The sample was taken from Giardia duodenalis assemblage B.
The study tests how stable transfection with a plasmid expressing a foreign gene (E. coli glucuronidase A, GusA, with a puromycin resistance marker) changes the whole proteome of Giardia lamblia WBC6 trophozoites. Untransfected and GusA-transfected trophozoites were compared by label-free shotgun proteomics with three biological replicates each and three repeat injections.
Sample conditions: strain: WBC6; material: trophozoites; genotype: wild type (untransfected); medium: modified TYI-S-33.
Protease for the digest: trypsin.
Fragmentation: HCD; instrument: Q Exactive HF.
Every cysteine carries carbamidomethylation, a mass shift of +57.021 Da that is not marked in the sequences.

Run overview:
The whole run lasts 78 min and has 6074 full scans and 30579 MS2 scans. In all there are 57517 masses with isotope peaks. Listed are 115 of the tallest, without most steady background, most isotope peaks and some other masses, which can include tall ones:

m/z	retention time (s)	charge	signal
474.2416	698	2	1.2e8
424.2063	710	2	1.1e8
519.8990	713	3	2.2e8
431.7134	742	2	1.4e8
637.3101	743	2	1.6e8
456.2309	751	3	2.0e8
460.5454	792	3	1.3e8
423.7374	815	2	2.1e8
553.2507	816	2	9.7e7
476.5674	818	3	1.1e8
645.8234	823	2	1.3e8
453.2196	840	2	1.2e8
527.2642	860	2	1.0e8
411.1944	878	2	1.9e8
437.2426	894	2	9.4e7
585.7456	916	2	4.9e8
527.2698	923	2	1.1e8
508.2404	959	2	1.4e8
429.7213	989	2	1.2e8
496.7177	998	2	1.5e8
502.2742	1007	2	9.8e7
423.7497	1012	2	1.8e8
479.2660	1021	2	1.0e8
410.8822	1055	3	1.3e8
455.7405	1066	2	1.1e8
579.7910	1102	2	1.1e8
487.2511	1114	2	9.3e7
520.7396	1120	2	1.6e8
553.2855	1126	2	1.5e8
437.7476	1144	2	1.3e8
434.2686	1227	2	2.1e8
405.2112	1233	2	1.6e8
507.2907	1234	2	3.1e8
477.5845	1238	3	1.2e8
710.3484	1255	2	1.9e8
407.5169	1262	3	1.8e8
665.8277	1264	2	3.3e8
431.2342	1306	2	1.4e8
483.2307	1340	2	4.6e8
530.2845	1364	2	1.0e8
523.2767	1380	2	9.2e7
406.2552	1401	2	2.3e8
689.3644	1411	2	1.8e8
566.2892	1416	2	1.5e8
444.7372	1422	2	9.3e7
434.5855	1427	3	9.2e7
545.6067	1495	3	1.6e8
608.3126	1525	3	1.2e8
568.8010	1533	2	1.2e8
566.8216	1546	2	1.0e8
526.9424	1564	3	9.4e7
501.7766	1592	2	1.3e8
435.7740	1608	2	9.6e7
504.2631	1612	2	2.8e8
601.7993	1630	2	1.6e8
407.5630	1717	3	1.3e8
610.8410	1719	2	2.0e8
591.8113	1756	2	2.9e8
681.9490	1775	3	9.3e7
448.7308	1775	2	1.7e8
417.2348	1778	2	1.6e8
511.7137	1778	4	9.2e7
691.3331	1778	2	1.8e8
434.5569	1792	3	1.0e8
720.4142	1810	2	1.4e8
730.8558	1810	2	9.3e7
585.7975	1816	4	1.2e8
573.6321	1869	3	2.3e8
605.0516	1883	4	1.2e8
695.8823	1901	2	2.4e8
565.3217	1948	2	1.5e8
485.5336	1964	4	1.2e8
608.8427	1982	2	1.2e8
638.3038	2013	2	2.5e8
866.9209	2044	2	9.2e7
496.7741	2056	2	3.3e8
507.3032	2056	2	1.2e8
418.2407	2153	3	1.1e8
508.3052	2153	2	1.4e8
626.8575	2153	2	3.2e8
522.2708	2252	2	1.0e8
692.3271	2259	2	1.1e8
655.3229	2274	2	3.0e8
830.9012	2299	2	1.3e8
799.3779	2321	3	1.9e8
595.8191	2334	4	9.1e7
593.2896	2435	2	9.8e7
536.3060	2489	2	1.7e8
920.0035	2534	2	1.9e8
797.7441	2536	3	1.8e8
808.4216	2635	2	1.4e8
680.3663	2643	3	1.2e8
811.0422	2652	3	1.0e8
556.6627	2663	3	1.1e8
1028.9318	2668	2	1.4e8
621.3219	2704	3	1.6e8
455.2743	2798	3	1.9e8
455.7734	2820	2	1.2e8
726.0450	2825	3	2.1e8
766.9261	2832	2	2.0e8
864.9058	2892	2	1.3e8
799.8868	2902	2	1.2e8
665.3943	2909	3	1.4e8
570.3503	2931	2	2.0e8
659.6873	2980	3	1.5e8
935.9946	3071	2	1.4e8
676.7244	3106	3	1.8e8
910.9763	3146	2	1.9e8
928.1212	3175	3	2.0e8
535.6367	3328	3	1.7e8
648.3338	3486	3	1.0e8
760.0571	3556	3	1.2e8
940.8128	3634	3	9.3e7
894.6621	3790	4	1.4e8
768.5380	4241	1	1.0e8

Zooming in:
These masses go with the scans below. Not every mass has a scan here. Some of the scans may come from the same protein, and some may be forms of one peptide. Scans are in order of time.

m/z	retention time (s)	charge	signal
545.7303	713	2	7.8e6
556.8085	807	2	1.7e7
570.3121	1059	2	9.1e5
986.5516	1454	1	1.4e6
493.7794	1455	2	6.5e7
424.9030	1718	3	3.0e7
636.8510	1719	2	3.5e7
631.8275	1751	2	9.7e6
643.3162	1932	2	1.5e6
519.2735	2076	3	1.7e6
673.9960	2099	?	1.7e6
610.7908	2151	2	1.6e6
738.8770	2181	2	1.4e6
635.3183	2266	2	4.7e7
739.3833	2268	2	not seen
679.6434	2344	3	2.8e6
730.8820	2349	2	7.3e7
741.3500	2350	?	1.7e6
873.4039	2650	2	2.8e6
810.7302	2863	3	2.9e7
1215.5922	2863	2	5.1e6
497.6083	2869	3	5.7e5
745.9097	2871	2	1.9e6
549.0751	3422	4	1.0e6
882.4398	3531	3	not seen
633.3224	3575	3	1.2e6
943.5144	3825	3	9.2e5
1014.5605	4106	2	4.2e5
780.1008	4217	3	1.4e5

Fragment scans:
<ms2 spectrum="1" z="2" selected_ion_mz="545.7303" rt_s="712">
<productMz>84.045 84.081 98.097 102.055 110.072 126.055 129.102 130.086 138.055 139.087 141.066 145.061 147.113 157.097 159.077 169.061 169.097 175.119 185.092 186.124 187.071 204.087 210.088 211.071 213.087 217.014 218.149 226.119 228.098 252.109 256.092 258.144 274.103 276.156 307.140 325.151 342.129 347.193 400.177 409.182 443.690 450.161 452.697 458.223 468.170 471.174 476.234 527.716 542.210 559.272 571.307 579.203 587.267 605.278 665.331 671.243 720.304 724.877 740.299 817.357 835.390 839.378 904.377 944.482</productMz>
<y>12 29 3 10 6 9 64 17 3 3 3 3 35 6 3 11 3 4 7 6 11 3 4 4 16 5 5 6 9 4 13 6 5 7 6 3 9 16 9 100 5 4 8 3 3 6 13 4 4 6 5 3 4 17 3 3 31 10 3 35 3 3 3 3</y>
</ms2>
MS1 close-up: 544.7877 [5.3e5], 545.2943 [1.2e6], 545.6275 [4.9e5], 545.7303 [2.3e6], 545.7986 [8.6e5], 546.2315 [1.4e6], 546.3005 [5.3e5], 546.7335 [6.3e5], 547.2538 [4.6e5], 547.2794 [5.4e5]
Peak identities:
m/z 147.113: y1 +K
m/z 276.156: y2 +E
m/z 347.193: y3 +A
m/z 476.234: y4 +E
m/z 605.278: y5 +E
m/z 720.304: y6 +D
m/z 817.357: y7 +P
m/z 409.182: y7^2
m/z 452.697: y8^2 +S
m/z 187.071: b2 +EG
m/z 274.103: b3 +S
m/z 129.102: y1-H2O
m/z 130.086: y1-NH3
m/z 258.144: y2-H2O
m/z 458.223: y4-H2O
m/z 587.267: y5-H2O
m/z 400.177: y7-H2O^2
m/z 443.690: y8-H2O^2
m/z 169.061: b2-H2O
m/z 256.092: b3-H2O
m/z 468.170: b5-H2O
m/z 102.055: a1
m/z 159.077: a2
m/z 145.061: GS internal
m/z 157.097: SP-CO internal
m/z 185.092: SP internal
m/z 213.087: PD internal
m/z 342.129: PDE internal
m/z 471.174: PDEE internal
m/z 542.210: PDEEA internal
m/z 84.045: E-H2O immonium
m/z 84.081: K-NH3 immonium
Top hit: EGSPDEEAEK (confidence 99%)

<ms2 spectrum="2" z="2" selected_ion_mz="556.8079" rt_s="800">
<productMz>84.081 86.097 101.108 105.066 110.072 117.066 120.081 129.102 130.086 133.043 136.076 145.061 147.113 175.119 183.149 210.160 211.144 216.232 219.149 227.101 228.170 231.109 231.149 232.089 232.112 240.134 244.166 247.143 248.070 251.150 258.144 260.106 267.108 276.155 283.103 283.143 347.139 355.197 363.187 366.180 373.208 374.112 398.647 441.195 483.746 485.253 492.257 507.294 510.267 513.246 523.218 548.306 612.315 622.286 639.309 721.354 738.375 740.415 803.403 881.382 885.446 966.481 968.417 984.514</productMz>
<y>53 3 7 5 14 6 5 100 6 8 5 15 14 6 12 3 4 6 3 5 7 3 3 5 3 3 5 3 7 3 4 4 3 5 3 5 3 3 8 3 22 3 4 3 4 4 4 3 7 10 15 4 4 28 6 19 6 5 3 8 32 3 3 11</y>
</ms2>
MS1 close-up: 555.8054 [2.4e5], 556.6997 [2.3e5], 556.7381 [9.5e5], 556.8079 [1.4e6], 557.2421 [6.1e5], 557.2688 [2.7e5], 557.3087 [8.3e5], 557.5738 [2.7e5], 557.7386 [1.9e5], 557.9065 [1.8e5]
Peak identities:
m/z 147.113: y1 +K
m/z 276.155: y2 +E
m/z 373.208: y3 +P
m/z 510.267: y4 +H
m/z 639.309: y5 +E
m/z 738.375: y6 +V
m/z 885.446: y7 +F
m/z 984.514: y8 +V
m/z 228.170: b2 +KV
m/z 740.415: b6
m/z 129.102: y1-H2O
m/z 130.086: y1-NH3
m/z 258.144: y2-H2O
m/z 355.197: y3-H2O
m/z 492.257: y4-H2O
m/z 622.286: y5-NH3
m/z 721.354: y6-NH3
m/z 210.160: b2-H2O
m/z 211.144: b2-NH3
m/z 101.108: a1
m/z 366.180: VEH internal
m/z 513.246: FVEH internal
m/z 84.081: K-NH3 immonium
m/z 110.072: H immonium
m/z 120.081: F immonium
Top hit: KVFVEHPEK (confidence 99%)
Probable co-eluting peptide: SGSCVVCSEK/2 at m/z 556.74, with b2 145.061, y3 363.187, y4 523.218, y7 881.382, y8 968.417

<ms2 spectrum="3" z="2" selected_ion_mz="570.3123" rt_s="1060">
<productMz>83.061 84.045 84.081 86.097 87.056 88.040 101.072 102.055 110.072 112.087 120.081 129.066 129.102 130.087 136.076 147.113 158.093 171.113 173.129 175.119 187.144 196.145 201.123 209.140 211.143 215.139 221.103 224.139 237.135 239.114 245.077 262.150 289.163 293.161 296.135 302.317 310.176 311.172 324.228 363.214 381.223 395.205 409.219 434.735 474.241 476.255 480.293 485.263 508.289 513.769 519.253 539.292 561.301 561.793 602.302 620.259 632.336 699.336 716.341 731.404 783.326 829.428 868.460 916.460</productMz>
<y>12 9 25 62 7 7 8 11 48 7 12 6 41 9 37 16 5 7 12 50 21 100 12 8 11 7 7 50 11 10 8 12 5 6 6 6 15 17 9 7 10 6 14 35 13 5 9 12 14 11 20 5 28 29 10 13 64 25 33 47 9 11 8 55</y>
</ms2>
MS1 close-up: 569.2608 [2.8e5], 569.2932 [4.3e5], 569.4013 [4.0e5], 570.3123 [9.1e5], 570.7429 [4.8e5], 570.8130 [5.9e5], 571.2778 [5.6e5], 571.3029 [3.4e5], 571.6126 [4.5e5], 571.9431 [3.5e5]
Peak identities:
m/z 175.119: y1 +R
m/z 519.253: y4 +TNE
m/z 632.336: y5 +L
m/z 731.404: y6 +V
m/z 868.460: y7 +H
m/z 434.735: y7^2
m/z 485.263: y8^2 +T
m/z 513.769: y9^2 +G
m/z 171.113: b2 +LG
m/z 409.219: b4 +TH
m/z 508.289: b5 +V
m/z 158.093: y1-NH3
m/z 476.255: y8-H2O^2
m/z 381.223: a4
m/z 480.293: a5
m/z 561.301: prec-H2O^2
m/z 561.793: prec-NH3^2
m/z 296.135: GTH internal
m/z 395.205: GTHV internal
m/z 84.045: E-H2O immonium
m/z 86.097: L/I immonium
m/z 87.056: N immonium
m/z 102.055: E immonium
m/z 110.072: H immonium
m/z 112.087: R-NH3 immonium
Top hit: LGTHVLTNER (confidence 99%)
Protein: non-specific serine/threonine protein kinase (QR46_1365, A0A132NY53)

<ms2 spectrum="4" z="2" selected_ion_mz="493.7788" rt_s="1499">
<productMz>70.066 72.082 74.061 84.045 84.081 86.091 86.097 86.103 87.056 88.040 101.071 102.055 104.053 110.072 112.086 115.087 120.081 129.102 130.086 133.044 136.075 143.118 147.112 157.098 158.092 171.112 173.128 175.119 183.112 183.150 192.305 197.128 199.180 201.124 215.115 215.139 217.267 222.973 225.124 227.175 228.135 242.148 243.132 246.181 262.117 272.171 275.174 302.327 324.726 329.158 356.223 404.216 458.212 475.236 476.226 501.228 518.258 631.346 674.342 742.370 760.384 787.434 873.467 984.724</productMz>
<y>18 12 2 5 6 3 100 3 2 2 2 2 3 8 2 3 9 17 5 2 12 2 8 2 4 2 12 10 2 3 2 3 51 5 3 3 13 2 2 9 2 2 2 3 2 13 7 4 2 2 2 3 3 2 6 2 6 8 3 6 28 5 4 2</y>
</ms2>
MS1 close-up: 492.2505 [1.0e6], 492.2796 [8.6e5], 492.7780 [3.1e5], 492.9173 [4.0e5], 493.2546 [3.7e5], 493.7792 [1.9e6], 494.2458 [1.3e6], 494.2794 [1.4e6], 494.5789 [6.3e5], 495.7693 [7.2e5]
Peak identities:
m/z 147.112: y1 +K
m/z 275.174: y3 +GA
m/z 404.216: y4 +E
m/z 518.258: y5 +N
m/z 631.346: y6 +L
m/z 760.384: y7 +E
m/z 873.467: y8 +I
m/z 227.175: b2 +LI
m/z 356.223: b3 +E
m/z 129.102: y1-H2O
m/z 130.086: y1-NH3
m/z 201.124: y2-NH3
m/z 501.228: y5-NH3
m/z 742.370: y7-H2O
m/z 199.180: a2
m/z 228.135: LN internal
m/z 84.045: E-H2O immonium
m/z 84.081: K-NH3 immonium
m/z 86.097: L/I immonium
m/z 87.056: N immonium
m/z 102.055: E immonium
Top hit: LIELNEGAK (confidence 99%)
Protein: Pyridoxamine 5'-phosphate oxidase N-terminal domain-containing protein (QR46_4679, A0A132NMU0)

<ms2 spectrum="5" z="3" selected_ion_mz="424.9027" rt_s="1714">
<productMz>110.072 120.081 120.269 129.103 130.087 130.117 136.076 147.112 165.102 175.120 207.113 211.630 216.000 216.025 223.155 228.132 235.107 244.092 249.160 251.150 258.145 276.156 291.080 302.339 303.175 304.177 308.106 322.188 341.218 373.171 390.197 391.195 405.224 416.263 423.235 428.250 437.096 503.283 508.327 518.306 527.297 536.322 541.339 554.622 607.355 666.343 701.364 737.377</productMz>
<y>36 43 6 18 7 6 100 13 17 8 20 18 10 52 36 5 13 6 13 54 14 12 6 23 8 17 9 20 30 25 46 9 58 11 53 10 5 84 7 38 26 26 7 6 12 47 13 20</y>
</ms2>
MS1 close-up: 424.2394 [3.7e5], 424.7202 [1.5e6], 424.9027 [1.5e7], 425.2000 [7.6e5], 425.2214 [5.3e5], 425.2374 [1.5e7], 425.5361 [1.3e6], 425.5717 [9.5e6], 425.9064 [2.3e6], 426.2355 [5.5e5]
Peak identities:
m/z 147.112: y1 +K
m/z 276.156: y2 +E
m/z 390.197: y3 +N
m/z 503.283: y4 +L
m/z 666.343: y5 +Y
m/z 737.377: y6 +A
m/z 251.150: b2 +HI
m/z 322.188: b3 +A
m/z 423.235: b4 +T
m/z 536.322: b5 +I
m/z 607.355: b6 +A
m/z 304.177: b6^2
m/z 129.103: y1-H2O
m/z 130.087: y1-NH3
m/z 258.145: y2-H2O
m/z 373.171: y3-NH3
m/z 405.224: b4-H2O
m/z 518.306: b5-H2O
m/z 223.155: a2
m/z 508.327: a5
m/z 207.113: AY-CO internal
m/z 228.132: LN internal
m/z 235.107: AY internal
m/z 244.092: NE internal
m/z 391.195: YLN internal
m/z 110.072: H immonium
m/z 136.076: Y immonium
Top hit: HIATIAYLNEK (confidence 99%)
Protein: Pyridoxamine 5'-phosphate oxidase N-terminal domain-containing protein (QR46_4679, A0A132NMU0)

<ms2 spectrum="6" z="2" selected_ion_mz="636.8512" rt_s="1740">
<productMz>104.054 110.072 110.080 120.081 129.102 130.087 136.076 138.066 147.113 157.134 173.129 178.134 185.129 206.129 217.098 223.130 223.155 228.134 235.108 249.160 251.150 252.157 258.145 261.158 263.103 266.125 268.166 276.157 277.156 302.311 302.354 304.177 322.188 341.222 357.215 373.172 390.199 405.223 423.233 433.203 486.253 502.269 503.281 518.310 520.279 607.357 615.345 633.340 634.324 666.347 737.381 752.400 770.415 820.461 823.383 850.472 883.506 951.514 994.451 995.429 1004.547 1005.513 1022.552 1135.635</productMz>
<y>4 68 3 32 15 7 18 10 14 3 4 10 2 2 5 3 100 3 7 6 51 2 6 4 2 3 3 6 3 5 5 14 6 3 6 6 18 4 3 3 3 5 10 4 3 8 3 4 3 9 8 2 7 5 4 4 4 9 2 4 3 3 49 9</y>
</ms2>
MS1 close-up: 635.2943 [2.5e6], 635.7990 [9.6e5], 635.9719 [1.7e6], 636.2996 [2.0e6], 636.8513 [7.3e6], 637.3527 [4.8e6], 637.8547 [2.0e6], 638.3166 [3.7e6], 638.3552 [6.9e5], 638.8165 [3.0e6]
Same neutral mass as scan 5, in a different charge state and at about the same time. Shared peaks include that scan's b6, b6^2, y1, y2, y3, y4, y5 and y6.
Peak identities:
m/z 147.113: y1 +K
m/z 276.157: y2 +E
m/z 390.199: y3 +N
m/z 503.281: y4 +L
m/z 666.347: y5 +Y
m/z 737.381: y6 +A
m/z 850.472: y7 +I
m/z 951.514: y8 +T
m/z 1022.552: y9 +A
m/z 1135.635: y10 +I
m/z 251.150: b2 +HI
m/z 322.188: b3 +A
m/z 423.233: b4 +T
m/z 607.357: b6 +IA
m/z 304.177: b6^2
m/z 770.415: b7 +Y
m/z 883.506: b8 +L
m/z 129.102: y1-H2O
m/z 130.087: y1-NH3
m/z 258.145: y2-H2O
m/z 373.172: y3-NH3
m/z 486.253: y4-NH3
m/z 1004.547: y9-H2O
m/z 1005.513: y9-NH3
m/z 405.223: b4-H2O
m/z 518.310: b5-H2O
m/z 752.400: b7-H2O
m/z 223.155: a2
m/z 157.134: IA-CO internal
m/z 185.129: IA internal
m/z 228.134: LN internal
m/z 235.108: AY internal
m/z 249.160: YL-CO internal
m/z 277.156: YL internal
m/z 357.215: ATIA internal
m/z 110.072: H immonium
m/z 136.076: Y immonium
Top hit: HIATIAYLNEK (confidence 99%)
Protein: Pyridoxamine 5'-phosphate oxidase N-terminal domain-containing protein (QR46_4679, A0A132NMU0)

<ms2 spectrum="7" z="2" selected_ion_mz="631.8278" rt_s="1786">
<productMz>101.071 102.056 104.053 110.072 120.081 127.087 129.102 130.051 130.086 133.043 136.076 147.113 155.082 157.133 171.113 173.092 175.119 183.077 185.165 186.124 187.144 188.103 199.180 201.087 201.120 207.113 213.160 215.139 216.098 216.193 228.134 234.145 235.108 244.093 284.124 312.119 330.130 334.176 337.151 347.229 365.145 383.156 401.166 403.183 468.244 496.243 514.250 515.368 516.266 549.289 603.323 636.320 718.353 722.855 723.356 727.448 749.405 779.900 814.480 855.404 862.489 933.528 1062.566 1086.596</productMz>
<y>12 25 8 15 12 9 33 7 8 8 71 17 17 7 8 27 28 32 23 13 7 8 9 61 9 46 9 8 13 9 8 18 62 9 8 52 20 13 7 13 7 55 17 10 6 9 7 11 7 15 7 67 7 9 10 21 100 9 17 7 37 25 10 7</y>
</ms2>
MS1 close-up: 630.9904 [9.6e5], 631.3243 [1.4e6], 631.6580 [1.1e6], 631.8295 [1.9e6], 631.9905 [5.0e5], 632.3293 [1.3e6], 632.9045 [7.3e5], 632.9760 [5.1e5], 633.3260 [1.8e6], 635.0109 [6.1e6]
Peak identities:
m/z 147.113: y1 +K
m/z 234.145: y2 +S
m/z 347.229: y3 +L
m/z 549.289: y5 +SD
m/z 636.320: y6 +S
m/z 749.405: y7 +I
m/z 862.489: y8 +I
m/z 933.528: y9 +A
m/z 1062.566: y10 +E
m/z 201.087: b2 +EA
m/z 330.130: b3 +E
m/z 401.166: b4 +A
m/z 514.250: b5 +I
m/z 129.102: y1-H2O
m/z 130.086: y1-NH3
m/z 183.077: b2-H2O
m/z 312.119: b3-H2O
m/z 383.156: b4-H2O
m/z 496.243: b5-H2O
m/z 102.056: a1
m/z 173.092: a2
m/z 403.183: ISSD internal
Top hit: EAEAIISSDLSK (confidence 99%)

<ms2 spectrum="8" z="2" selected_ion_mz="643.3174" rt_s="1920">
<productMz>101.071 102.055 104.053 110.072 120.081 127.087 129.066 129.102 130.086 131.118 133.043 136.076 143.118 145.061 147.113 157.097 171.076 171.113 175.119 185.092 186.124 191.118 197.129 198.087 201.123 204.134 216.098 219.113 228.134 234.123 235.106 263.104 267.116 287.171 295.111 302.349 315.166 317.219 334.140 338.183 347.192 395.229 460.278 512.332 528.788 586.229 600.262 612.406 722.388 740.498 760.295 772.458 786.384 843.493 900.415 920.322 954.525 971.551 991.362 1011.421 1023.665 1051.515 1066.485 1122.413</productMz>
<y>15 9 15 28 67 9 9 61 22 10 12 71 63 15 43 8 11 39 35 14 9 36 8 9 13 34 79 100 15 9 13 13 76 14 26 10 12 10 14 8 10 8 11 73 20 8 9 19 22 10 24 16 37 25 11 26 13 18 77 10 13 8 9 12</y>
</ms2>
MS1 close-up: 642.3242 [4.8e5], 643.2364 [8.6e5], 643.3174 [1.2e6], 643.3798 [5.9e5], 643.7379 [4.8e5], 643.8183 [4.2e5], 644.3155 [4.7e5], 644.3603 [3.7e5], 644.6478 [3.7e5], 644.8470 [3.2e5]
Peak identities:
m/z 147.113: y1 +K
m/z 395.229: y3 +TF
m/z 786.384: y6 +PM(+15.99)F
m/z 171.113: b2 +AV
m/z 129.102: y1-H2O
m/z 130.086: y1-NH3
m/z 722.388: y6-CH4SO
m/z 1051.515: y9-CH4SO
m/z 143.118: a2
m/z 104.053: M immonium
m/z 120.081: F immonium
Top hit: AVTNNPM(+15.99)FTFK (confidence 99%)
Protein: Pyridoxamine 5'-phosphate oxidase N-terminal domain-containing protein (QR46_4679, A0A132NMU0)

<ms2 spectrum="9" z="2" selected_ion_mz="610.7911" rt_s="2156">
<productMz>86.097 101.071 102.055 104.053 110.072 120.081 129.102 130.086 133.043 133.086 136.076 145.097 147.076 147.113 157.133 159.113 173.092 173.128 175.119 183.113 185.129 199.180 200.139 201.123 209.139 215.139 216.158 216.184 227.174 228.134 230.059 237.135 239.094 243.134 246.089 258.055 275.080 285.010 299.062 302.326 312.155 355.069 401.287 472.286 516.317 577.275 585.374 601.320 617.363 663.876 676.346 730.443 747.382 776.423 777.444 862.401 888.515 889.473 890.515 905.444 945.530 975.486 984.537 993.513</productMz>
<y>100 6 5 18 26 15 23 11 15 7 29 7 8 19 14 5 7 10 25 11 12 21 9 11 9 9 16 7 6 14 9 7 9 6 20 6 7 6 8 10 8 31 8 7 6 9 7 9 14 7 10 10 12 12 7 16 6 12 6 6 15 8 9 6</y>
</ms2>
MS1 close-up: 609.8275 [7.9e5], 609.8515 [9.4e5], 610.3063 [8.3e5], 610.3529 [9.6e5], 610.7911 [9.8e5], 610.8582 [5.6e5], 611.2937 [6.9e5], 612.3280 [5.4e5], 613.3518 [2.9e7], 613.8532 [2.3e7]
Peak identities:
m/z 175.119: y1 +R
m/z 577.275: y4 +ECI
m/z 676.346: y5 +V
m/z 747.382: y6 +A
m/z 862.401: y7 +D
m/z 975.486: y8 +L
m/z 246.089: b2 +MN
m/z 86.097: L/I immonium
m/z 102.055: E immonium
m/z 104.053: M immonium
m/z 133.043: C(cam) immonium
Top hit: MNLDAVECIR (confidence 99%)
Protein: non-specific serine/threonine protein kinase (QR46_1365, A0A132NY53)

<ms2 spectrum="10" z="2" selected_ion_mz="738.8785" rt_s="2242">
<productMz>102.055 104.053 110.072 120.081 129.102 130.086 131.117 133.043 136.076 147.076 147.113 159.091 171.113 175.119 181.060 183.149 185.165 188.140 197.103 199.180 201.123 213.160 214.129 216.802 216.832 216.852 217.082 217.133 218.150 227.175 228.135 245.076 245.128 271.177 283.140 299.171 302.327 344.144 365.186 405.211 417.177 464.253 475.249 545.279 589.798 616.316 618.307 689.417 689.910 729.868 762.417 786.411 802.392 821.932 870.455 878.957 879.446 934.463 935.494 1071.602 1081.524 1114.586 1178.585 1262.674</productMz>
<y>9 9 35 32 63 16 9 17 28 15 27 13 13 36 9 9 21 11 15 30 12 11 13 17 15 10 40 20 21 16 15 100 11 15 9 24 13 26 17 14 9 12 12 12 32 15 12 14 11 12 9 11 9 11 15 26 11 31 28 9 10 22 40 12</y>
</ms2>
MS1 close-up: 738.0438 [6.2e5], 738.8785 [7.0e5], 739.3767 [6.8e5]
Peak identities:
m/z 147.113: y1 +K
m/z 218.150: y2 +A
m/z 365.186: y3 +M(+15.99)
m/z 464.253: y4 +V
m/z 762.417: y7 +NAL
m/z 934.463: y9 +GD
m/z 1081.524: y10 +F
m/z 1178.585: y11 +P
m/z 589.798: y11^2
m/z 171.113: b2 +IG
m/z 299.171: b3 +Q
m/z 129.102: y1-H2O
m/z 130.086: y1-NH3
m/z 201.123: y2-NH3
m/z 1114.586: y11-CH4SO
m/z 271.177: a3
m/z 729.868: prec-H2O^2
m/z 283.140: GQP internal
m/z 417.177: PFGD internal
m/z 104.053: M immonium
m/z 120.081: F immonium
Top hit: IGQPFGDNALVM(+15.99)AK (confidence 99%)
Protein: Pyridoxamine 5'-phosphate oxidase N-terminal domain-containing protein (QR46_4679, A0A132NMU0)

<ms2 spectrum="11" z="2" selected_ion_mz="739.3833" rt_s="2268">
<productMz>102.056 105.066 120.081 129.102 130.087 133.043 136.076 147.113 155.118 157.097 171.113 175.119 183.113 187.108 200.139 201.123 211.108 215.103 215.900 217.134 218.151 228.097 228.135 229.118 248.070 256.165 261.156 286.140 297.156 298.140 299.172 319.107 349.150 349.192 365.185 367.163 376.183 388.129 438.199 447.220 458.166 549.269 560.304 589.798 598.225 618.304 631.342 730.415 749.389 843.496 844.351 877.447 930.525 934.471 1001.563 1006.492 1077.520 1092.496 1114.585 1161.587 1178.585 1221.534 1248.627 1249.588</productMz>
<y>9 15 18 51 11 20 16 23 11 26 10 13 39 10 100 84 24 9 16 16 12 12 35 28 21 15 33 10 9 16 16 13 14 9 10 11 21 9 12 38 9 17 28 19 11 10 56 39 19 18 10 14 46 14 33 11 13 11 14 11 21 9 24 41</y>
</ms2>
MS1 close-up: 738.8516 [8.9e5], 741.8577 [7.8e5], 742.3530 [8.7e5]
Peak identities:
m/z 147.113: y1 +K
m/z 218.151: y2 +A
m/z 365.185: y3 +M(+15.99)
m/z 877.447: y8
m/z 934.471: y9 +G
m/z 1178.585: y11 +PF
m/z 589.798: y11^2
m/z 171.113: b2 +IG
m/z 299.172: b3 +Q
m/z 129.102: y1-H2O
m/z 130.087: y1-NH3
m/z 200.139: y2-H2O
m/z 201.123: y2-NH3
m/z 631.342: y6-NH3
m/z 1114.585: y11-CH4SO
m/z 120.081: F immonium
Top hit: IGQPFGDNALVM(+15.99)AK with an M+1 precursor (confidence 99%)
Protein: Pyridoxamine 5'-phosphate oxidase N-terminal domain-containing protein (QR46_4679, A0A132NMU0)

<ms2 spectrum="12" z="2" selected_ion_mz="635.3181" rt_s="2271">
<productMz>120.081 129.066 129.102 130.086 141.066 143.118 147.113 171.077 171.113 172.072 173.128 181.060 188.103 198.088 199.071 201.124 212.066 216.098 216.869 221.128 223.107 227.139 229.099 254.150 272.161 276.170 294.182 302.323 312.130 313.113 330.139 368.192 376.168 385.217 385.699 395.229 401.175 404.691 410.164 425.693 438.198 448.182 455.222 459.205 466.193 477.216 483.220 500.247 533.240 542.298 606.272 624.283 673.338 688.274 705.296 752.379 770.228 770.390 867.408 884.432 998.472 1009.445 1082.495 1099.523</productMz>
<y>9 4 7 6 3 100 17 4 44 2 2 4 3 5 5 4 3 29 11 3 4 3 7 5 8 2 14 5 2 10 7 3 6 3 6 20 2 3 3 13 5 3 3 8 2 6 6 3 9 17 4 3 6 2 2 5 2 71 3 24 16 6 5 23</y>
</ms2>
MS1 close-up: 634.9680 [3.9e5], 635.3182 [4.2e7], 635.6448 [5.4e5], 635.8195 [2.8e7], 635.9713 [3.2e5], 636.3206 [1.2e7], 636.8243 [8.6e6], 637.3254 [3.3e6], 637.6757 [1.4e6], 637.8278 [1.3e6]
Relative to scan 8, this peptide measures about 16.00 Da lighter. Shared peaks include that scan's b2, y1 and y3. Shifted by that mass: scan 8's y6 to 770.390.
Peak identities:
m/z 147.113: y1 +K
m/z 294.182: y2 +F
m/z 395.229: y3 +T
m/z 542.298: y4 +F
m/z 673.338: y5 +M
m/z 770.390: y6 +P
m/z 385.699: y6^2
m/z 884.432: y7 +N
m/z 998.472: y8 +N
m/z 1099.523: y9 +T
m/z 171.113: b2 +AV
m/z 272.161: b3 +T
m/z 500.247: b5 +NN
m/z 129.102: y1-H2O
m/z 130.086: y1-NH3
m/z 276.170: y2-H2O
m/z 752.379: y6-H2O
m/z 867.408: y7-NH3
m/z 1082.495: y9-NH3
m/z 254.150: b3-H2O
m/z 368.192: b4-H2O
m/z 483.220: b5-NH3
m/z 143.118: a2
m/z 173.128: VT-CO internal
m/z 188.103: TN-CO internal
m/z 198.088: TN-H2O internal
m/z 201.124: VT internal
m/z 216.098: TN internal
m/z 229.099: PM internal
m/z 312.130: TNN-H2O internal
m/z 330.139: TNN internal
m/z 376.168: PMF internal
m/z 477.216: PMFT internal
m/z 624.283: PMFTF internal
m/z 120.081: F immonium
Top hit: AVTNNPMFTFK (confidence 99%)
Protein: Pyridoxamine 5'-phosphate oxidase N-terminal domain-containing protein (QR46_4679, A0A132NMU0)

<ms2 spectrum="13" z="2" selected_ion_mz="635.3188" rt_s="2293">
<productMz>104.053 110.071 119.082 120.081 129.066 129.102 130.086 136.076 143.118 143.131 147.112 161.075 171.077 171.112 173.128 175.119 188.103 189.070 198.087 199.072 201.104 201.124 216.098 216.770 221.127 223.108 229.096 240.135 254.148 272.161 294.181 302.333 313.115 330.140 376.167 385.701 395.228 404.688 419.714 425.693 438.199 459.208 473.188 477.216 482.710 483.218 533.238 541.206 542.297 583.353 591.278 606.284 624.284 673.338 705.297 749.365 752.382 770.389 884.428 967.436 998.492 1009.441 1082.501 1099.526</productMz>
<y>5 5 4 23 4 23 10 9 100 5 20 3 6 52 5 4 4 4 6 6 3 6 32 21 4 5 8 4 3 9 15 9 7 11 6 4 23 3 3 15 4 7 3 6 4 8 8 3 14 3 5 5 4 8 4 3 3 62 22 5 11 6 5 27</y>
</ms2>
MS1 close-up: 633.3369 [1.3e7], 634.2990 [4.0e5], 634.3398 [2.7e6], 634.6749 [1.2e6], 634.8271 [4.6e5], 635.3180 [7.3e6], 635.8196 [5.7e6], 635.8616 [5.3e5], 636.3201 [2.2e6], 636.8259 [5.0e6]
The same precursor as scan 12 and at about the same time. Recurring here: scan 12's y2, y3, y4, y5, y6, y6^2, y7 and y9.
Peak identities:
m/z 147.112: y1 +K
m/z 294.181: y2 +F
m/z 395.228: y3 +T
m/z 542.297: y4 +F
m/z 673.338: y5 +M
m/z 770.389: y6 +P
m/z 385.701: y6^2
m/z 884.428: y7 +N
m/z 1099.526: y9 +TN
m/z 171.112: b2 +AV
m/z 272.161: b3 +T
m/z 129.102: y1-H2O
m/z 130.086: y1-NH3
m/z 752.382: y6-H2O
m/z 1082.501: y9-NH3
m/z 254.148: b3-H2O
m/z 483.218: b5-NH3
m/z 143.118: a2
m/z 173.128: VT-CO internal
m/z 188.103: TN-CO internal
m/z 198.087: TN-H2O internal
m/z 201.124: VT internal
m/z 216.098: TN internal
m/z 330.140: TNN internal
m/z 376.167: PMF internal
m/z 477.216: PMFT internal
m/z 624.284: PMFTF internal
m/z 104.053: M immonium
m/z 120.081: F immonium
Top hit: AVTNNPMFTFK (confidence 99%)
Protein: Pyridoxamine 5'-phosphate oxidase N-terminal domain-containing protein (QR46_4679, A0A132NMU0)

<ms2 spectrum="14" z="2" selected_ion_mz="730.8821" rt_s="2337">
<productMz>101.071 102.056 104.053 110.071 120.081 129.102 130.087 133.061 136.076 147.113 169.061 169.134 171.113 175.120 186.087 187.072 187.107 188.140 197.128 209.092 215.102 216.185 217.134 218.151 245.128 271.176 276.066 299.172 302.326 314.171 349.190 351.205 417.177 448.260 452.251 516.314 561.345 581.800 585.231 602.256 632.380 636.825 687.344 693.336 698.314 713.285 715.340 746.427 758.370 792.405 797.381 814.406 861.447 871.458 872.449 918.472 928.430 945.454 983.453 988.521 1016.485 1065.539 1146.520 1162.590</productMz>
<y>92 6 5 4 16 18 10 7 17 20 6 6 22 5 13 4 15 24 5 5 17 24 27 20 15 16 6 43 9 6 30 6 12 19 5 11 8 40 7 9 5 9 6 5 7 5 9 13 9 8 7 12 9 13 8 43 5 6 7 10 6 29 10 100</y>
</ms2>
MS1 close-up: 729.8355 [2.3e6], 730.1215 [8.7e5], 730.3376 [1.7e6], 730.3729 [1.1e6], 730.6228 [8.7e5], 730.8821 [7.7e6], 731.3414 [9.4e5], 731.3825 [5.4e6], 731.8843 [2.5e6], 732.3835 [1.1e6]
Against scan 10, the neutral mass is about 15.99 Da lighter. Shared peaks include scan 10's b2, b3, y1 and y2. Shifted by that mass: that scan's y3 to 349.190, y4 to 448.260, y7 to 746.427, y9 to 918.472, y10 to 1065.539.
Peak identities:
m/z 147.113: y1 +K
m/z 218.151: y2 +A
m/z 349.190: y3 +M
m/z 448.260: y4 +V
m/z 561.345: y5 +L
m/z 632.380: y6 +A
m/z 746.427: y7 +N
m/z 861.447: y8 +D
m/z 918.472: y9 +G
m/z 1065.539: y10 +F
m/z 1162.590: y11 +P
m/z 581.800: y11^2
m/z 171.113: b2 +IG
m/z 299.172: b3 +Q
m/z 715.340: b7
m/z 129.102: y1-H2O
m/z 130.087: y1-NH3
m/z 636.825: y12-H2O^2
m/z 698.314: b7-NH3
m/z 271.176: a3
m/z 687.344: a7
m/z 186.087: GQ internal
m/z 217.134: PF-CO internal
m/z 245.128: PF internal
m/z 417.177: PFGD internal
m/z 602.256: PFGDNA internal
m/z 101.071: Q immonium
m/z 104.053: M immonium
m/z 120.081: F immonium
Top hit: IGQPFGDNALVMAK (confidence 99%)
Protein: Pyridoxamine 5'-phosphate oxidase N-terminal domain-containing protein (QR46_4679, A0A132NMU0)

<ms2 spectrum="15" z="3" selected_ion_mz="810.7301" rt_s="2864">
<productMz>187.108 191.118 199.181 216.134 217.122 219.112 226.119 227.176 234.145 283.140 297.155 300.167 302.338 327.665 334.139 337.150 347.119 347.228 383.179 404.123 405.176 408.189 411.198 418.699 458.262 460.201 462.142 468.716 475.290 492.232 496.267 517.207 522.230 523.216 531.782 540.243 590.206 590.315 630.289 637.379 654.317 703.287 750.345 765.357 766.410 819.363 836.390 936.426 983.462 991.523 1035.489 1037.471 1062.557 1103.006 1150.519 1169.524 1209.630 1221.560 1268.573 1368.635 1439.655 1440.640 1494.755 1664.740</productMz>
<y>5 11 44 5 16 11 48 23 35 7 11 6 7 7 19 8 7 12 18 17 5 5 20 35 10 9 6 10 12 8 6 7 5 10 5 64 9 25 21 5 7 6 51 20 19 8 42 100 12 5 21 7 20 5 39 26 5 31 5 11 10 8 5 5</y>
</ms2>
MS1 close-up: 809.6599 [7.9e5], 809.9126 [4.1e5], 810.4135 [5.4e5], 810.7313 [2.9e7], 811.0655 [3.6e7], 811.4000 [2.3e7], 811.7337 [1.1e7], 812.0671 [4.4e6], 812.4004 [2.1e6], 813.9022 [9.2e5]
Peak identities:
m/z 234.145: y2 +SK
m/z 347.228: y3 +I
m/z 475.290: y4 +Q
m/z 590.315: y5 +D
m/z 750.345: y6 +C
m/z 936.426: y7 +W
m/z 468.716: y7^2
m/z 1035.489: y8 +V
m/z 1150.519: y9 +D
m/z 1221.560: y10 +A
m/z 1368.635: y11 +F
m/z 1439.655: y12 +A
m/z 227.176: b2 +II
m/z 766.410: b7
m/z 991.523: b9 +PQ
m/z 1062.557: b10 +A
m/z 1209.630: b11 +F
m/z 1494.755: b14 +ADV
m/z 216.134: y2-H2O
m/z 217.122: y2-NH3
m/z 458.262: y4-NH3
m/z 460.201: y7-NH3^2
m/z 199.181: a2
m/z 191.118: AF-CO internal
m/z 219.112: AF internal
m/z 226.119: PQ internal
m/z 283.140: PQG internal
m/z 297.155: PQA internal
m/z 334.139: FAD internal
m/z 347.119: WC internal
m/z 404.123: CDQ internal
m/z 405.176: AFAD internal
m/z 411.198: PQGQ internal
m/z 462.142: WCD internal
m/z 517.207: CDQI internal
m/z 540.243: PQGQE internal
m/z 590.206: WCDQ internal
m/z 630.289: PQAFAD internal
Top hit: IIPQGQEPQAFADVWCDQISK (confidence 99%)
Protein: Pyridoxamine 5'-phosphate oxidase N-terminal domain-containing protein (QR46_4679, A0A132NMU0)

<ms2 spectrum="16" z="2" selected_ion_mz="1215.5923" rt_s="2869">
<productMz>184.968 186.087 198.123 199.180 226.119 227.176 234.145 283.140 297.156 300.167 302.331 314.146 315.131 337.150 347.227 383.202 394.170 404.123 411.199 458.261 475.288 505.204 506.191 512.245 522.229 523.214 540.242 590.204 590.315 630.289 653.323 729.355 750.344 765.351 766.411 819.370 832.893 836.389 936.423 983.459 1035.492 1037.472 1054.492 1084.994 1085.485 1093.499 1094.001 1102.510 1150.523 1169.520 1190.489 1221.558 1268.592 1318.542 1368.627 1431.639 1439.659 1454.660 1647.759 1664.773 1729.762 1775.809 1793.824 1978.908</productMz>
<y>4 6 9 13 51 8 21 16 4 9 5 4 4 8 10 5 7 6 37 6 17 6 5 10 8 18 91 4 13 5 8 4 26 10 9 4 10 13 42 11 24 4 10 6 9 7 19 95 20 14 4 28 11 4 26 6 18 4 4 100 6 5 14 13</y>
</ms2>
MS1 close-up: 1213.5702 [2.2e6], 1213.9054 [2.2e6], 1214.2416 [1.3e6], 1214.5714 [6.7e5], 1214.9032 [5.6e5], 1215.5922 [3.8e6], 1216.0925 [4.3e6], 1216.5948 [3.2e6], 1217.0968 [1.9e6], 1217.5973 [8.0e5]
Same neutral mass as scan 15, in a different charge state and at about the same time. The peaks in common include scan 15's y5, y6, y7, y8, y9, y10, y11 and y12.
Peak identities:
m/z 234.145: y2 +SK
m/z 347.227: y3 +I
m/z 475.288: y4 +Q
m/z 590.315: y5 +D
m/z 750.344: y6 +C
m/z 936.423: y7 +W
m/z 1035.492: y8 +V
m/z 1150.523: y9 +D
m/z 1221.558: y10 +A
m/z 1368.627: y11 +F
m/z 1439.659: y12 +A
m/z 1664.773: y14 +PQ
m/z 832.893: y14^2
m/z 1793.824: y15 +E
m/z 1978.908: y17 +GQ
m/z 1102.510: y19^2 +PQ
m/z 227.176: b2 +II
m/z 766.411: b7
m/z 458.261: y4-NH3
m/z 1647.759: y14-NH3
m/z 1775.809: y15-H2O
m/z 1093.499: y19-H2O^2
m/z 1094.001: y19-NH3^2
m/z 199.180: a2
m/z 186.087: QG internal
m/z 198.123: PQ-CO internal
m/z 226.119: PQ internal
m/z 283.140: PQG internal
m/z 297.156: PQA internal
m/z 314.146: QGQ internal
m/z 315.131: GQE internal
m/z 404.123: CDQ internal
m/z 411.199: PQGQ internal
m/z 540.242: PQGQE internal
m/z 590.204: WCDQ internal
m/z 630.289: PQAFAD internal
Top hit: IIPQGQEPQAFADVWCDQISK (confidence 99%)
Protein: Pyridoxamine 5'-phosphate oxidase N-terminal domain-containing protein (QR46_4679, A0A132NMU0)

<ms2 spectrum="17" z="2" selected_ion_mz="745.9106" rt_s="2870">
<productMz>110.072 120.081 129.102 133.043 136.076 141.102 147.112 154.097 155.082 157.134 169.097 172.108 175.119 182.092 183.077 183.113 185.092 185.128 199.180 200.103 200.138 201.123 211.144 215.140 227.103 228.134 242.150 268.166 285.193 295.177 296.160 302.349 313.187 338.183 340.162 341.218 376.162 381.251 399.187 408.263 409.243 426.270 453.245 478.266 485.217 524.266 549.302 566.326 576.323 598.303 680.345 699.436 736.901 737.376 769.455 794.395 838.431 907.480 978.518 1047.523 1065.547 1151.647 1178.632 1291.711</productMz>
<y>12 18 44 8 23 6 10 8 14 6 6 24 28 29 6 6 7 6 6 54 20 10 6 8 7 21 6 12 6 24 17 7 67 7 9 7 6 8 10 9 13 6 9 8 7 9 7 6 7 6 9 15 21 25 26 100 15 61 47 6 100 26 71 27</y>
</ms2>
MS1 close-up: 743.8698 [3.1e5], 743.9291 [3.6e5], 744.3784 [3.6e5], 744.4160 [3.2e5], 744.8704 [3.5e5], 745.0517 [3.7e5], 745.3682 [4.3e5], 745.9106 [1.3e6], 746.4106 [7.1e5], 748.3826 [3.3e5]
Peak identities:
m/z 175.119: y1 +R
m/z 338.183: y2 +Y
m/z 524.266: y3 +W
m/z 680.345: y5 +GV
m/z 737.376: y6 +G
m/z 794.395: y7 +G
m/z 907.480: y8 +I
m/z 978.518: y9 +A
m/z 1065.547: y10 +S
m/z 1178.632: y11 +L
m/z 1291.711: y12 +I
m/z 200.103: b2 +QA
m/z 313.187: b3 +I
m/z 426.270: b4 +L
m/z 182.092: b2-H2O
m/z 183.077: b2-NH3
m/z 295.177: b3-H2O
m/z 296.160: b3-NH3
m/z 408.263: b4-H2O
m/z 409.243: b4-NH3
m/z 566.326: b6-H2O
m/z 172.108: a2
m/z 285.193: a3
m/z 736.901: prec-H2O^2
m/z 157.134: AI-CO internal
m/z 183.113: LS-H2O internal
m/z 185.128: AI internal
m/z 201.123: LS internal
m/z 228.134: IGG internal
m/z 242.150: AIG internal
m/z 136.076: Y immonium
Top hit: QAILSAIGGGVWYR (confidence 99%)

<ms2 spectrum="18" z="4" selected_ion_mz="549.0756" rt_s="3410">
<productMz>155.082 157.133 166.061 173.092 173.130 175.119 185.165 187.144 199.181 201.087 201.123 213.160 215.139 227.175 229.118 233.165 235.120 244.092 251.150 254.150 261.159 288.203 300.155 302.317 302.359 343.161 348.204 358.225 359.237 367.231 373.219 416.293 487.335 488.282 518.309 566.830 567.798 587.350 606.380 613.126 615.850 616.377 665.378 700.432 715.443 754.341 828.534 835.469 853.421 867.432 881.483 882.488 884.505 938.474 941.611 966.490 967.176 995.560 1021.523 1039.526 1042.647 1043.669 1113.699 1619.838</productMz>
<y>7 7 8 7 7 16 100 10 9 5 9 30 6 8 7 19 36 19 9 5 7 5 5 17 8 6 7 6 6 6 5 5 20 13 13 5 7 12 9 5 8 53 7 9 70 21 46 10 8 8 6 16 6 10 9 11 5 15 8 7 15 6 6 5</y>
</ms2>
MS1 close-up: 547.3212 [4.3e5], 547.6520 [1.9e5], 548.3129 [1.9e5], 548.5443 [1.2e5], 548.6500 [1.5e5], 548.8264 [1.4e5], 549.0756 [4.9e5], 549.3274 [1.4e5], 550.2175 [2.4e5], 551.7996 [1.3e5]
Peak identities:
m/z 416.293: y3 +LRK
m/z 487.335: y4 +A
m/z 616.377: y5 +E
m/z 715.443: y6 +V
m/z 358.225: y6^2
m/z 828.534: y7 +L
m/z 941.611: y8 +L
m/z 1042.647: y9 +T
m/z 1113.699: y10 +A
m/z 213.160: b2 +IV
m/z 966.490: b8
m/z 185.165: a2
m/z 155.082: AT-H2O internal
m/z 173.092: AT internal
m/z 187.144: TL-CO internal
m/z 199.181: LL-CO internal
m/z 201.087: EA internal
m/z 201.123: DL-CO internal
m/z 215.139: TL internal
m/z 227.175: LL internal
m/z 229.118: DL internal
m/z 244.092: QD internal
m/z 300.155: DLA internal
Top hit: IVQRPEQDLATLLVEALRK with an M+1 precursor (confidence 99%)

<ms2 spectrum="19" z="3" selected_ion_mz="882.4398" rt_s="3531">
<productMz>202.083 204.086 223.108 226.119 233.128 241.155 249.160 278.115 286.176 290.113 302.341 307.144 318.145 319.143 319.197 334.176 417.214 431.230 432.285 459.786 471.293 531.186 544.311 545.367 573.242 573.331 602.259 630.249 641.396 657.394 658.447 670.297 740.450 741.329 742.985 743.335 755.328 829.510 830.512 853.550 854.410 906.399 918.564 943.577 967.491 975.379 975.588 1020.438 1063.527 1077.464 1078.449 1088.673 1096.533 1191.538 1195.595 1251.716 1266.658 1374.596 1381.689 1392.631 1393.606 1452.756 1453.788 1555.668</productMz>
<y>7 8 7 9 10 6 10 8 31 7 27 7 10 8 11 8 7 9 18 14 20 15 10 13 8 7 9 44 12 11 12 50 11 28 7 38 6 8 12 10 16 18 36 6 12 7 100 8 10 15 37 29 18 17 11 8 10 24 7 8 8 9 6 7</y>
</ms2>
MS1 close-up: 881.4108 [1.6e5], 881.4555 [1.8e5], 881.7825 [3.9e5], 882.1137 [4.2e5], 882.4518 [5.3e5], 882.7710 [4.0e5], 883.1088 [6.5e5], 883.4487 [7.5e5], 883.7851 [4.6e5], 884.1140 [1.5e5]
Peak identities:
m/z 307.144: y2 +CK
m/z 573.242: y4 +HE
m/z 670.297: y5 +P
m/z 741.329: y6 +A
m/z 854.410: y7 +L
m/z 967.491: y8 +L
m/z 1096.533: y9 +E
m/z 1195.595: y10 +V
m/z 1266.658: y11 +A
m/z 1381.689: y12 +D
m/z 286.176: b3 +TAL
m/z 417.214: b4 +M
m/z 290.113: y2-NH3
m/z 278.115: y4-H2O^2
m/z 334.176: YAV internal
Top hit: TALMYAVLESNADAVELLAPHECK (confidence 99%)
Probable co-eluting peptide: DYDHVIYNGIGGSYLGPYLLLTAK/3 at m/z 881.45, with y3 319.197, b5 630.249, y6 658.447, b6 743.335, b7 906.399, y8 918.564, y9 975.588, b8 1020.438

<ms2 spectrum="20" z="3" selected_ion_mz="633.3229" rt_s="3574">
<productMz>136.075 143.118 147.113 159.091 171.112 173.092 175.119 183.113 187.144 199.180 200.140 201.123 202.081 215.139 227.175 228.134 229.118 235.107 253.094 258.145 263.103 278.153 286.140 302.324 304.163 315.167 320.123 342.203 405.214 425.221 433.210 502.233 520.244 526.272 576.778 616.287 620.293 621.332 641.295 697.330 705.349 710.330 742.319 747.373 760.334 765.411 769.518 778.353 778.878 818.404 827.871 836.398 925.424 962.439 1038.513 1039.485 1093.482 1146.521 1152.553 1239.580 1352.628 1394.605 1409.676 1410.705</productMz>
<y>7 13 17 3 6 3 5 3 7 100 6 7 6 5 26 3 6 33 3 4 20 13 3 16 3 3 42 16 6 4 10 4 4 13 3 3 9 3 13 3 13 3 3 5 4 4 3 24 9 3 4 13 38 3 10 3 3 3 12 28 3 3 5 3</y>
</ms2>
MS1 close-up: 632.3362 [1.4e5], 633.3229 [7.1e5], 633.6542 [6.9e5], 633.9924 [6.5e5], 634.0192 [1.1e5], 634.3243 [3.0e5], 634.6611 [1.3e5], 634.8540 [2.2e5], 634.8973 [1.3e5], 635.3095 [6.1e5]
Peak identities:
m/z 147.113: y1 +K
m/z 278.153: y2 +M
m/z 425.221: y3 +F
m/z 526.272: y4 +T
m/z 641.295: y5 +D
m/z 778.353: y6 +H
m/z 925.424: y7 +F
m/z 1038.513: y8 +I
m/z 1152.553: y9 +N
m/z 576.778: y9^2
m/z 1239.580: y10 +S
m/z 620.293: y10^2
m/z 1409.676: y12 +GL
m/z 705.349: y12^2
m/z 778.878: y13^2 +F
m/z 836.398: y14^2 +D
m/z 227.175: b2 +II
m/z 342.203: b3 +D
m/z 760.334: y6-H2O
m/z 827.871: y14-NH3^2
m/z 199.180: a2
m/z 143.118: GL-CO internal
m/z 171.112: GL internal
m/z 183.113: LS-H2O internal
m/z 200.140: NI-CO internal
m/z 201.123: LS internal
m/z 202.081: SN internal
m/z 228.134: NI internal
m/z 229.118: ID internal
m/z 235.107: DF-CO internal
m/z 253.094: HD internal
m/z 258.145: GLS internal
m/z 263.103: DF internal
m/z 315.167: LSN internal
m/z 320.123: DFG internal
m/z 405.214: FGLS internal
m/z 433.210: IDFG internal
Top hit: IIDFGLSNIFHDTFMK (confidence 99%)
Protein: non-specific serine/threonine protein kinase (QR46_1365, A0A132NY53)

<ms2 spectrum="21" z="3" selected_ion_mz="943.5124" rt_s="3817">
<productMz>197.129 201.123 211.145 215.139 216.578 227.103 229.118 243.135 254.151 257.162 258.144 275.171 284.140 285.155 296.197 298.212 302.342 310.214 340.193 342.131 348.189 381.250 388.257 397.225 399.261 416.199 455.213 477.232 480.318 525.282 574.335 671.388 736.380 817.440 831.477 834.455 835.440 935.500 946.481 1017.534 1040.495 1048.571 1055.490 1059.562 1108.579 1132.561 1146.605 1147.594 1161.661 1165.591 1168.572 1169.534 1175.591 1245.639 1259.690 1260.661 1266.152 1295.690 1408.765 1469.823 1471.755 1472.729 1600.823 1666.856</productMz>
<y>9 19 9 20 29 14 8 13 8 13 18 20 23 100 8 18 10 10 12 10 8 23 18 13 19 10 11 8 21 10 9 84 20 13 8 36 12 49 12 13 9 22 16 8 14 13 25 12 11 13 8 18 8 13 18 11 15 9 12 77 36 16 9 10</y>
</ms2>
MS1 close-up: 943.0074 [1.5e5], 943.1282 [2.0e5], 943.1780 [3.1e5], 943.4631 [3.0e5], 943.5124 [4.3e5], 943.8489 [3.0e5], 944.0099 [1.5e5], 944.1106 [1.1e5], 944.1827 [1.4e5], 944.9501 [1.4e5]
Peak identities:
m/z 275.171: y2 +QK
m/z 388.257: y3 +I
m/z 574.335: y4 +W
m/z 671.388: y5 +P
m/z 834.455: y6 +Y
m/z 935.500: y7 +T
m/z 1048.571: y8 +I
m/z 1161.661: y9 +L
m/z 817.440: y13^2
m/z 1108.579: y18^2
m/z 1165.591: y19^2 +N
m/z 298.212: b3 +ALL
m/z 399.261: b4 +T
m/z 1295.690: b12
m/z 1408.765: b13 +I
m/z 1666.856: b15 +EE
m/z 257.162: y2-H2O
m/z 258.144: y2-NH3
m/z 381.250: b4-H2O
m/z 480.318: b5-H2O
m/z 397.225: PWI internal
m/z 525.282: PWIQ internal
Top hit: ALLTVNPDDRVTIEELITYPWIQK with an M+1 precursor (confidence 99%)
Protein: non-specific serine/threonine protein kinase (QR46_1365, A0A132NY53)

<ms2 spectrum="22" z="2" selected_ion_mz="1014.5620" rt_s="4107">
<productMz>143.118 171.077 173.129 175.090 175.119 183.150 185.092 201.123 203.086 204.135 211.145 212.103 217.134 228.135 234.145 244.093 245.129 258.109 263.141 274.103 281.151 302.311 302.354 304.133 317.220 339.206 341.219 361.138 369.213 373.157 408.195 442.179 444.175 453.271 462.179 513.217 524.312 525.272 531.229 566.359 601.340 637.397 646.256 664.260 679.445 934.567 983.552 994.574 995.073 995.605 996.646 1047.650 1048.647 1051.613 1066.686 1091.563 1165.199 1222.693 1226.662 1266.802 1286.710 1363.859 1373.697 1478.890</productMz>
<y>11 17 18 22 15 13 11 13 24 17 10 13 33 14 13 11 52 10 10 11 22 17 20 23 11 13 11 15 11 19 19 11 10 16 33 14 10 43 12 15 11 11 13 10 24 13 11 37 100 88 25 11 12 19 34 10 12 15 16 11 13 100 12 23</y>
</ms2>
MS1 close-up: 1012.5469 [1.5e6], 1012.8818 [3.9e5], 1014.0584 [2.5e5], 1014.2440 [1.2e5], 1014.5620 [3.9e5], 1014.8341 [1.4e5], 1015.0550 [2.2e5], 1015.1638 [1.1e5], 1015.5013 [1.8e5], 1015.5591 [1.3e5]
Peak identities:
m/z 204.135: y2 +GK
m/z 317.220: y3 +I
m/z 1066.686: y10
m/z 1266.802: y12 +SL
m/z 1363.859: y13 +P
m/z 1478.890: y14 +D
m/z 203.086: b2 +AM
m/z 304.133: b3 +T
m/z 664.260: b7
m/z 373.157: b4-H2O
m/z 531.229: b6-H2O
m/z 646.256: b7-H2O
m/z 175.090: a2
m/z 274.103: SAD internal
m/z 361.138: SSAD internal
m/z 369.213: PSLA internal
m/z 453.271: PIIE internal
m/z 566.359: PIIEL internal
m/z 679.445: PIIELL internal
Top hit: AMTSSADPSLAPIIELLIGK with an M+1 precursor (confidence 90%)

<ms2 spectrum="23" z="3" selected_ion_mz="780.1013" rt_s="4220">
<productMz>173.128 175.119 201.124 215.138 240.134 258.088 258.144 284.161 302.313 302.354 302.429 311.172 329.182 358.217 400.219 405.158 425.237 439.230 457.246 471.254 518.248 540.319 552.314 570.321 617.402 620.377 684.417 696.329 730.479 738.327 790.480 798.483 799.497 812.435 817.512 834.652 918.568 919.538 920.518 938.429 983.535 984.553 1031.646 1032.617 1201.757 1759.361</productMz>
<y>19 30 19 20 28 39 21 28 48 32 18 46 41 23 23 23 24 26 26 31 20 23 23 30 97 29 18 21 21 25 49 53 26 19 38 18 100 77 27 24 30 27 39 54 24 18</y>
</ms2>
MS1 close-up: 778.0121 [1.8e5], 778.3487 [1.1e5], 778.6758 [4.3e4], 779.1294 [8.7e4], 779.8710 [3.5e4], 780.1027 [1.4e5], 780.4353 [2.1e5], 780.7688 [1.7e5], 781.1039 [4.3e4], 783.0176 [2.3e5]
Peak identities:
m/z 617.402: y5
m/z 730.479: y6 +L
m/z 817.512: y7 +S
m/z 918.568: y8 +T
m/z 1031.646: y9 +L
m/z 1201.757: y11 +GL
m/z 201.124: b2 +LS
m/z 329.182: b3 +Q
m/z 400.219: b4 +A
m/z 457.246: b5 +G
m/z 570.321: b6 +I
m/z 799.497: y7-H2O
m/z 311.172: b3-H2O
m/z 439.230: b5-H2O
m/z 552.314: b6-H2O
m/z 173.128: a2
m/z 215.138: LT internal
m/z 258.088: PC internal
m/z 405.158: PCF internal
m/z 738.327: PCFYGL internal
Top hit: LSQAGIPCFYGLLTSLPLFIK (confidence 99%)

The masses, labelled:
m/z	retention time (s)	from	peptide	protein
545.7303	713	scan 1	EGSPDEEAEK	-
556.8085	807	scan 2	KVFVEHPEK	-
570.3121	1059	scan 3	LGTHVLTNER	non-specific serine/threonine protein kinase (A0A132NY53)
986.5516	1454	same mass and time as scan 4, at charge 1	LIELNEGAK	Pyridoxamine 5'-phosphate oxidase N-terminal domain-containing protein (A0A132NMU0)
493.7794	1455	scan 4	LIELNEGAK	Pyridoxamine 5'-phosphate oxidase N-terminal domain-containing protein (A0A132NMU0)
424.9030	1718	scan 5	HIATIAYLNEK	Pyridoxamine 5'-phosphate oxidase N-terminal domain-containing protein (A0A132NMU0)
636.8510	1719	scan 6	HIATIAYLNEK	Pyridoxamine 5'-phosphate oxidase N-terminal domain-containing protein (A0A132NMU0)
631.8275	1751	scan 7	EAEAIISSDLSK	-
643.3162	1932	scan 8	AVTNNPM(+15.99)FTFK	Pyridoxamine 5'-phosphate oxidase N-terminal domain-containing protein (A0A132NMU0)
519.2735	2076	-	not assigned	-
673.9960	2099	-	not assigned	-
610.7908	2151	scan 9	MNLDAVECIR	non-specific serine/threonine protein kinase (A0A132NY53)
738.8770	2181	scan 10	IGQPFGDNALVM(+15.99)AK	Pyridoxamine 5'-phosphate oxidase N-terminal domain-containing protein (A0A132NMU0)
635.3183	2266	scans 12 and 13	AVTNNPMFTFK	Pyridoxamine 5'-phosphate oxidase N-terminal domain-containing protein (A0A132NMU0)
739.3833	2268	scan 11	IGQPFGDNALVM(+15.99)AK with an M+1 precursor	Pyridoxamine 5'-phosphate oxidase N-terminal domain-containing protein (A0A132NMU0)
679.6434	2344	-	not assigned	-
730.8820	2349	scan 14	IGQPFGDNALVMAK	Pyridoxamine 5'-phosphate oxidase N-terminal domain-containing protein (A0A132NMU0)
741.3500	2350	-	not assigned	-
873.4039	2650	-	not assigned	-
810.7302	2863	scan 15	IIPQGQEPQAFADVWCDQISK	Pyridoxamine 5'-phosphate oxidase N-terminal domain-containing protein (A0A132NMU0)
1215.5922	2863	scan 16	IIPQGQEPQAFADVWCDQISK	Pyridoxamine 5'-phosphate oxidase N-terminal domain-containing protein (A0A132NMU0)
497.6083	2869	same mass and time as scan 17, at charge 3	QAILSAIGGGVWYR	-
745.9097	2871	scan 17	QAILSAIGGGVWYR	-
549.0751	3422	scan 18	IVQRPEQDLATLLVEALRK with an M+1 precursor	-
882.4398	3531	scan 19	TALMYAVLESNADAVELLAPHECK	-
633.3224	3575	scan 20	IIDFGLSNIFHDTFMK	non-specific serine/threonine protein kinase (A0A132NY53)
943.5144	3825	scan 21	ALLTVNPDDRVTIEELITYPWIQK with an M+1 precursor	non-specific serine/threonine protein kinase (A0A132NY53)
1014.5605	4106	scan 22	AMTSSADPSLAPIIELLIGK with an M+1 precursor	-
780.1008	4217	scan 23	LSQAGIPCFYGLLTSLPLFIK	-

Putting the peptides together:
- Scans 3, 9, 20 and 21: 4 peptides of non-specific serine/threonine protein kinase (QR46_1365, A0A132NY53). These scans cover residues 54-63, 177-192, 268-291 and 326-335 of its 643 residues.
- Scans 4, 5, 6, 8, 10, 11, 12, 13, 14, 15 and 16: 5 peptides of Pyridoxamine 5'-phosphate oxidase N-terminal domain-containing protein (QR46_4679, A0A132NMU0). These scans cover residues 6-25, 57-81 and 84-104 of its 131 residues.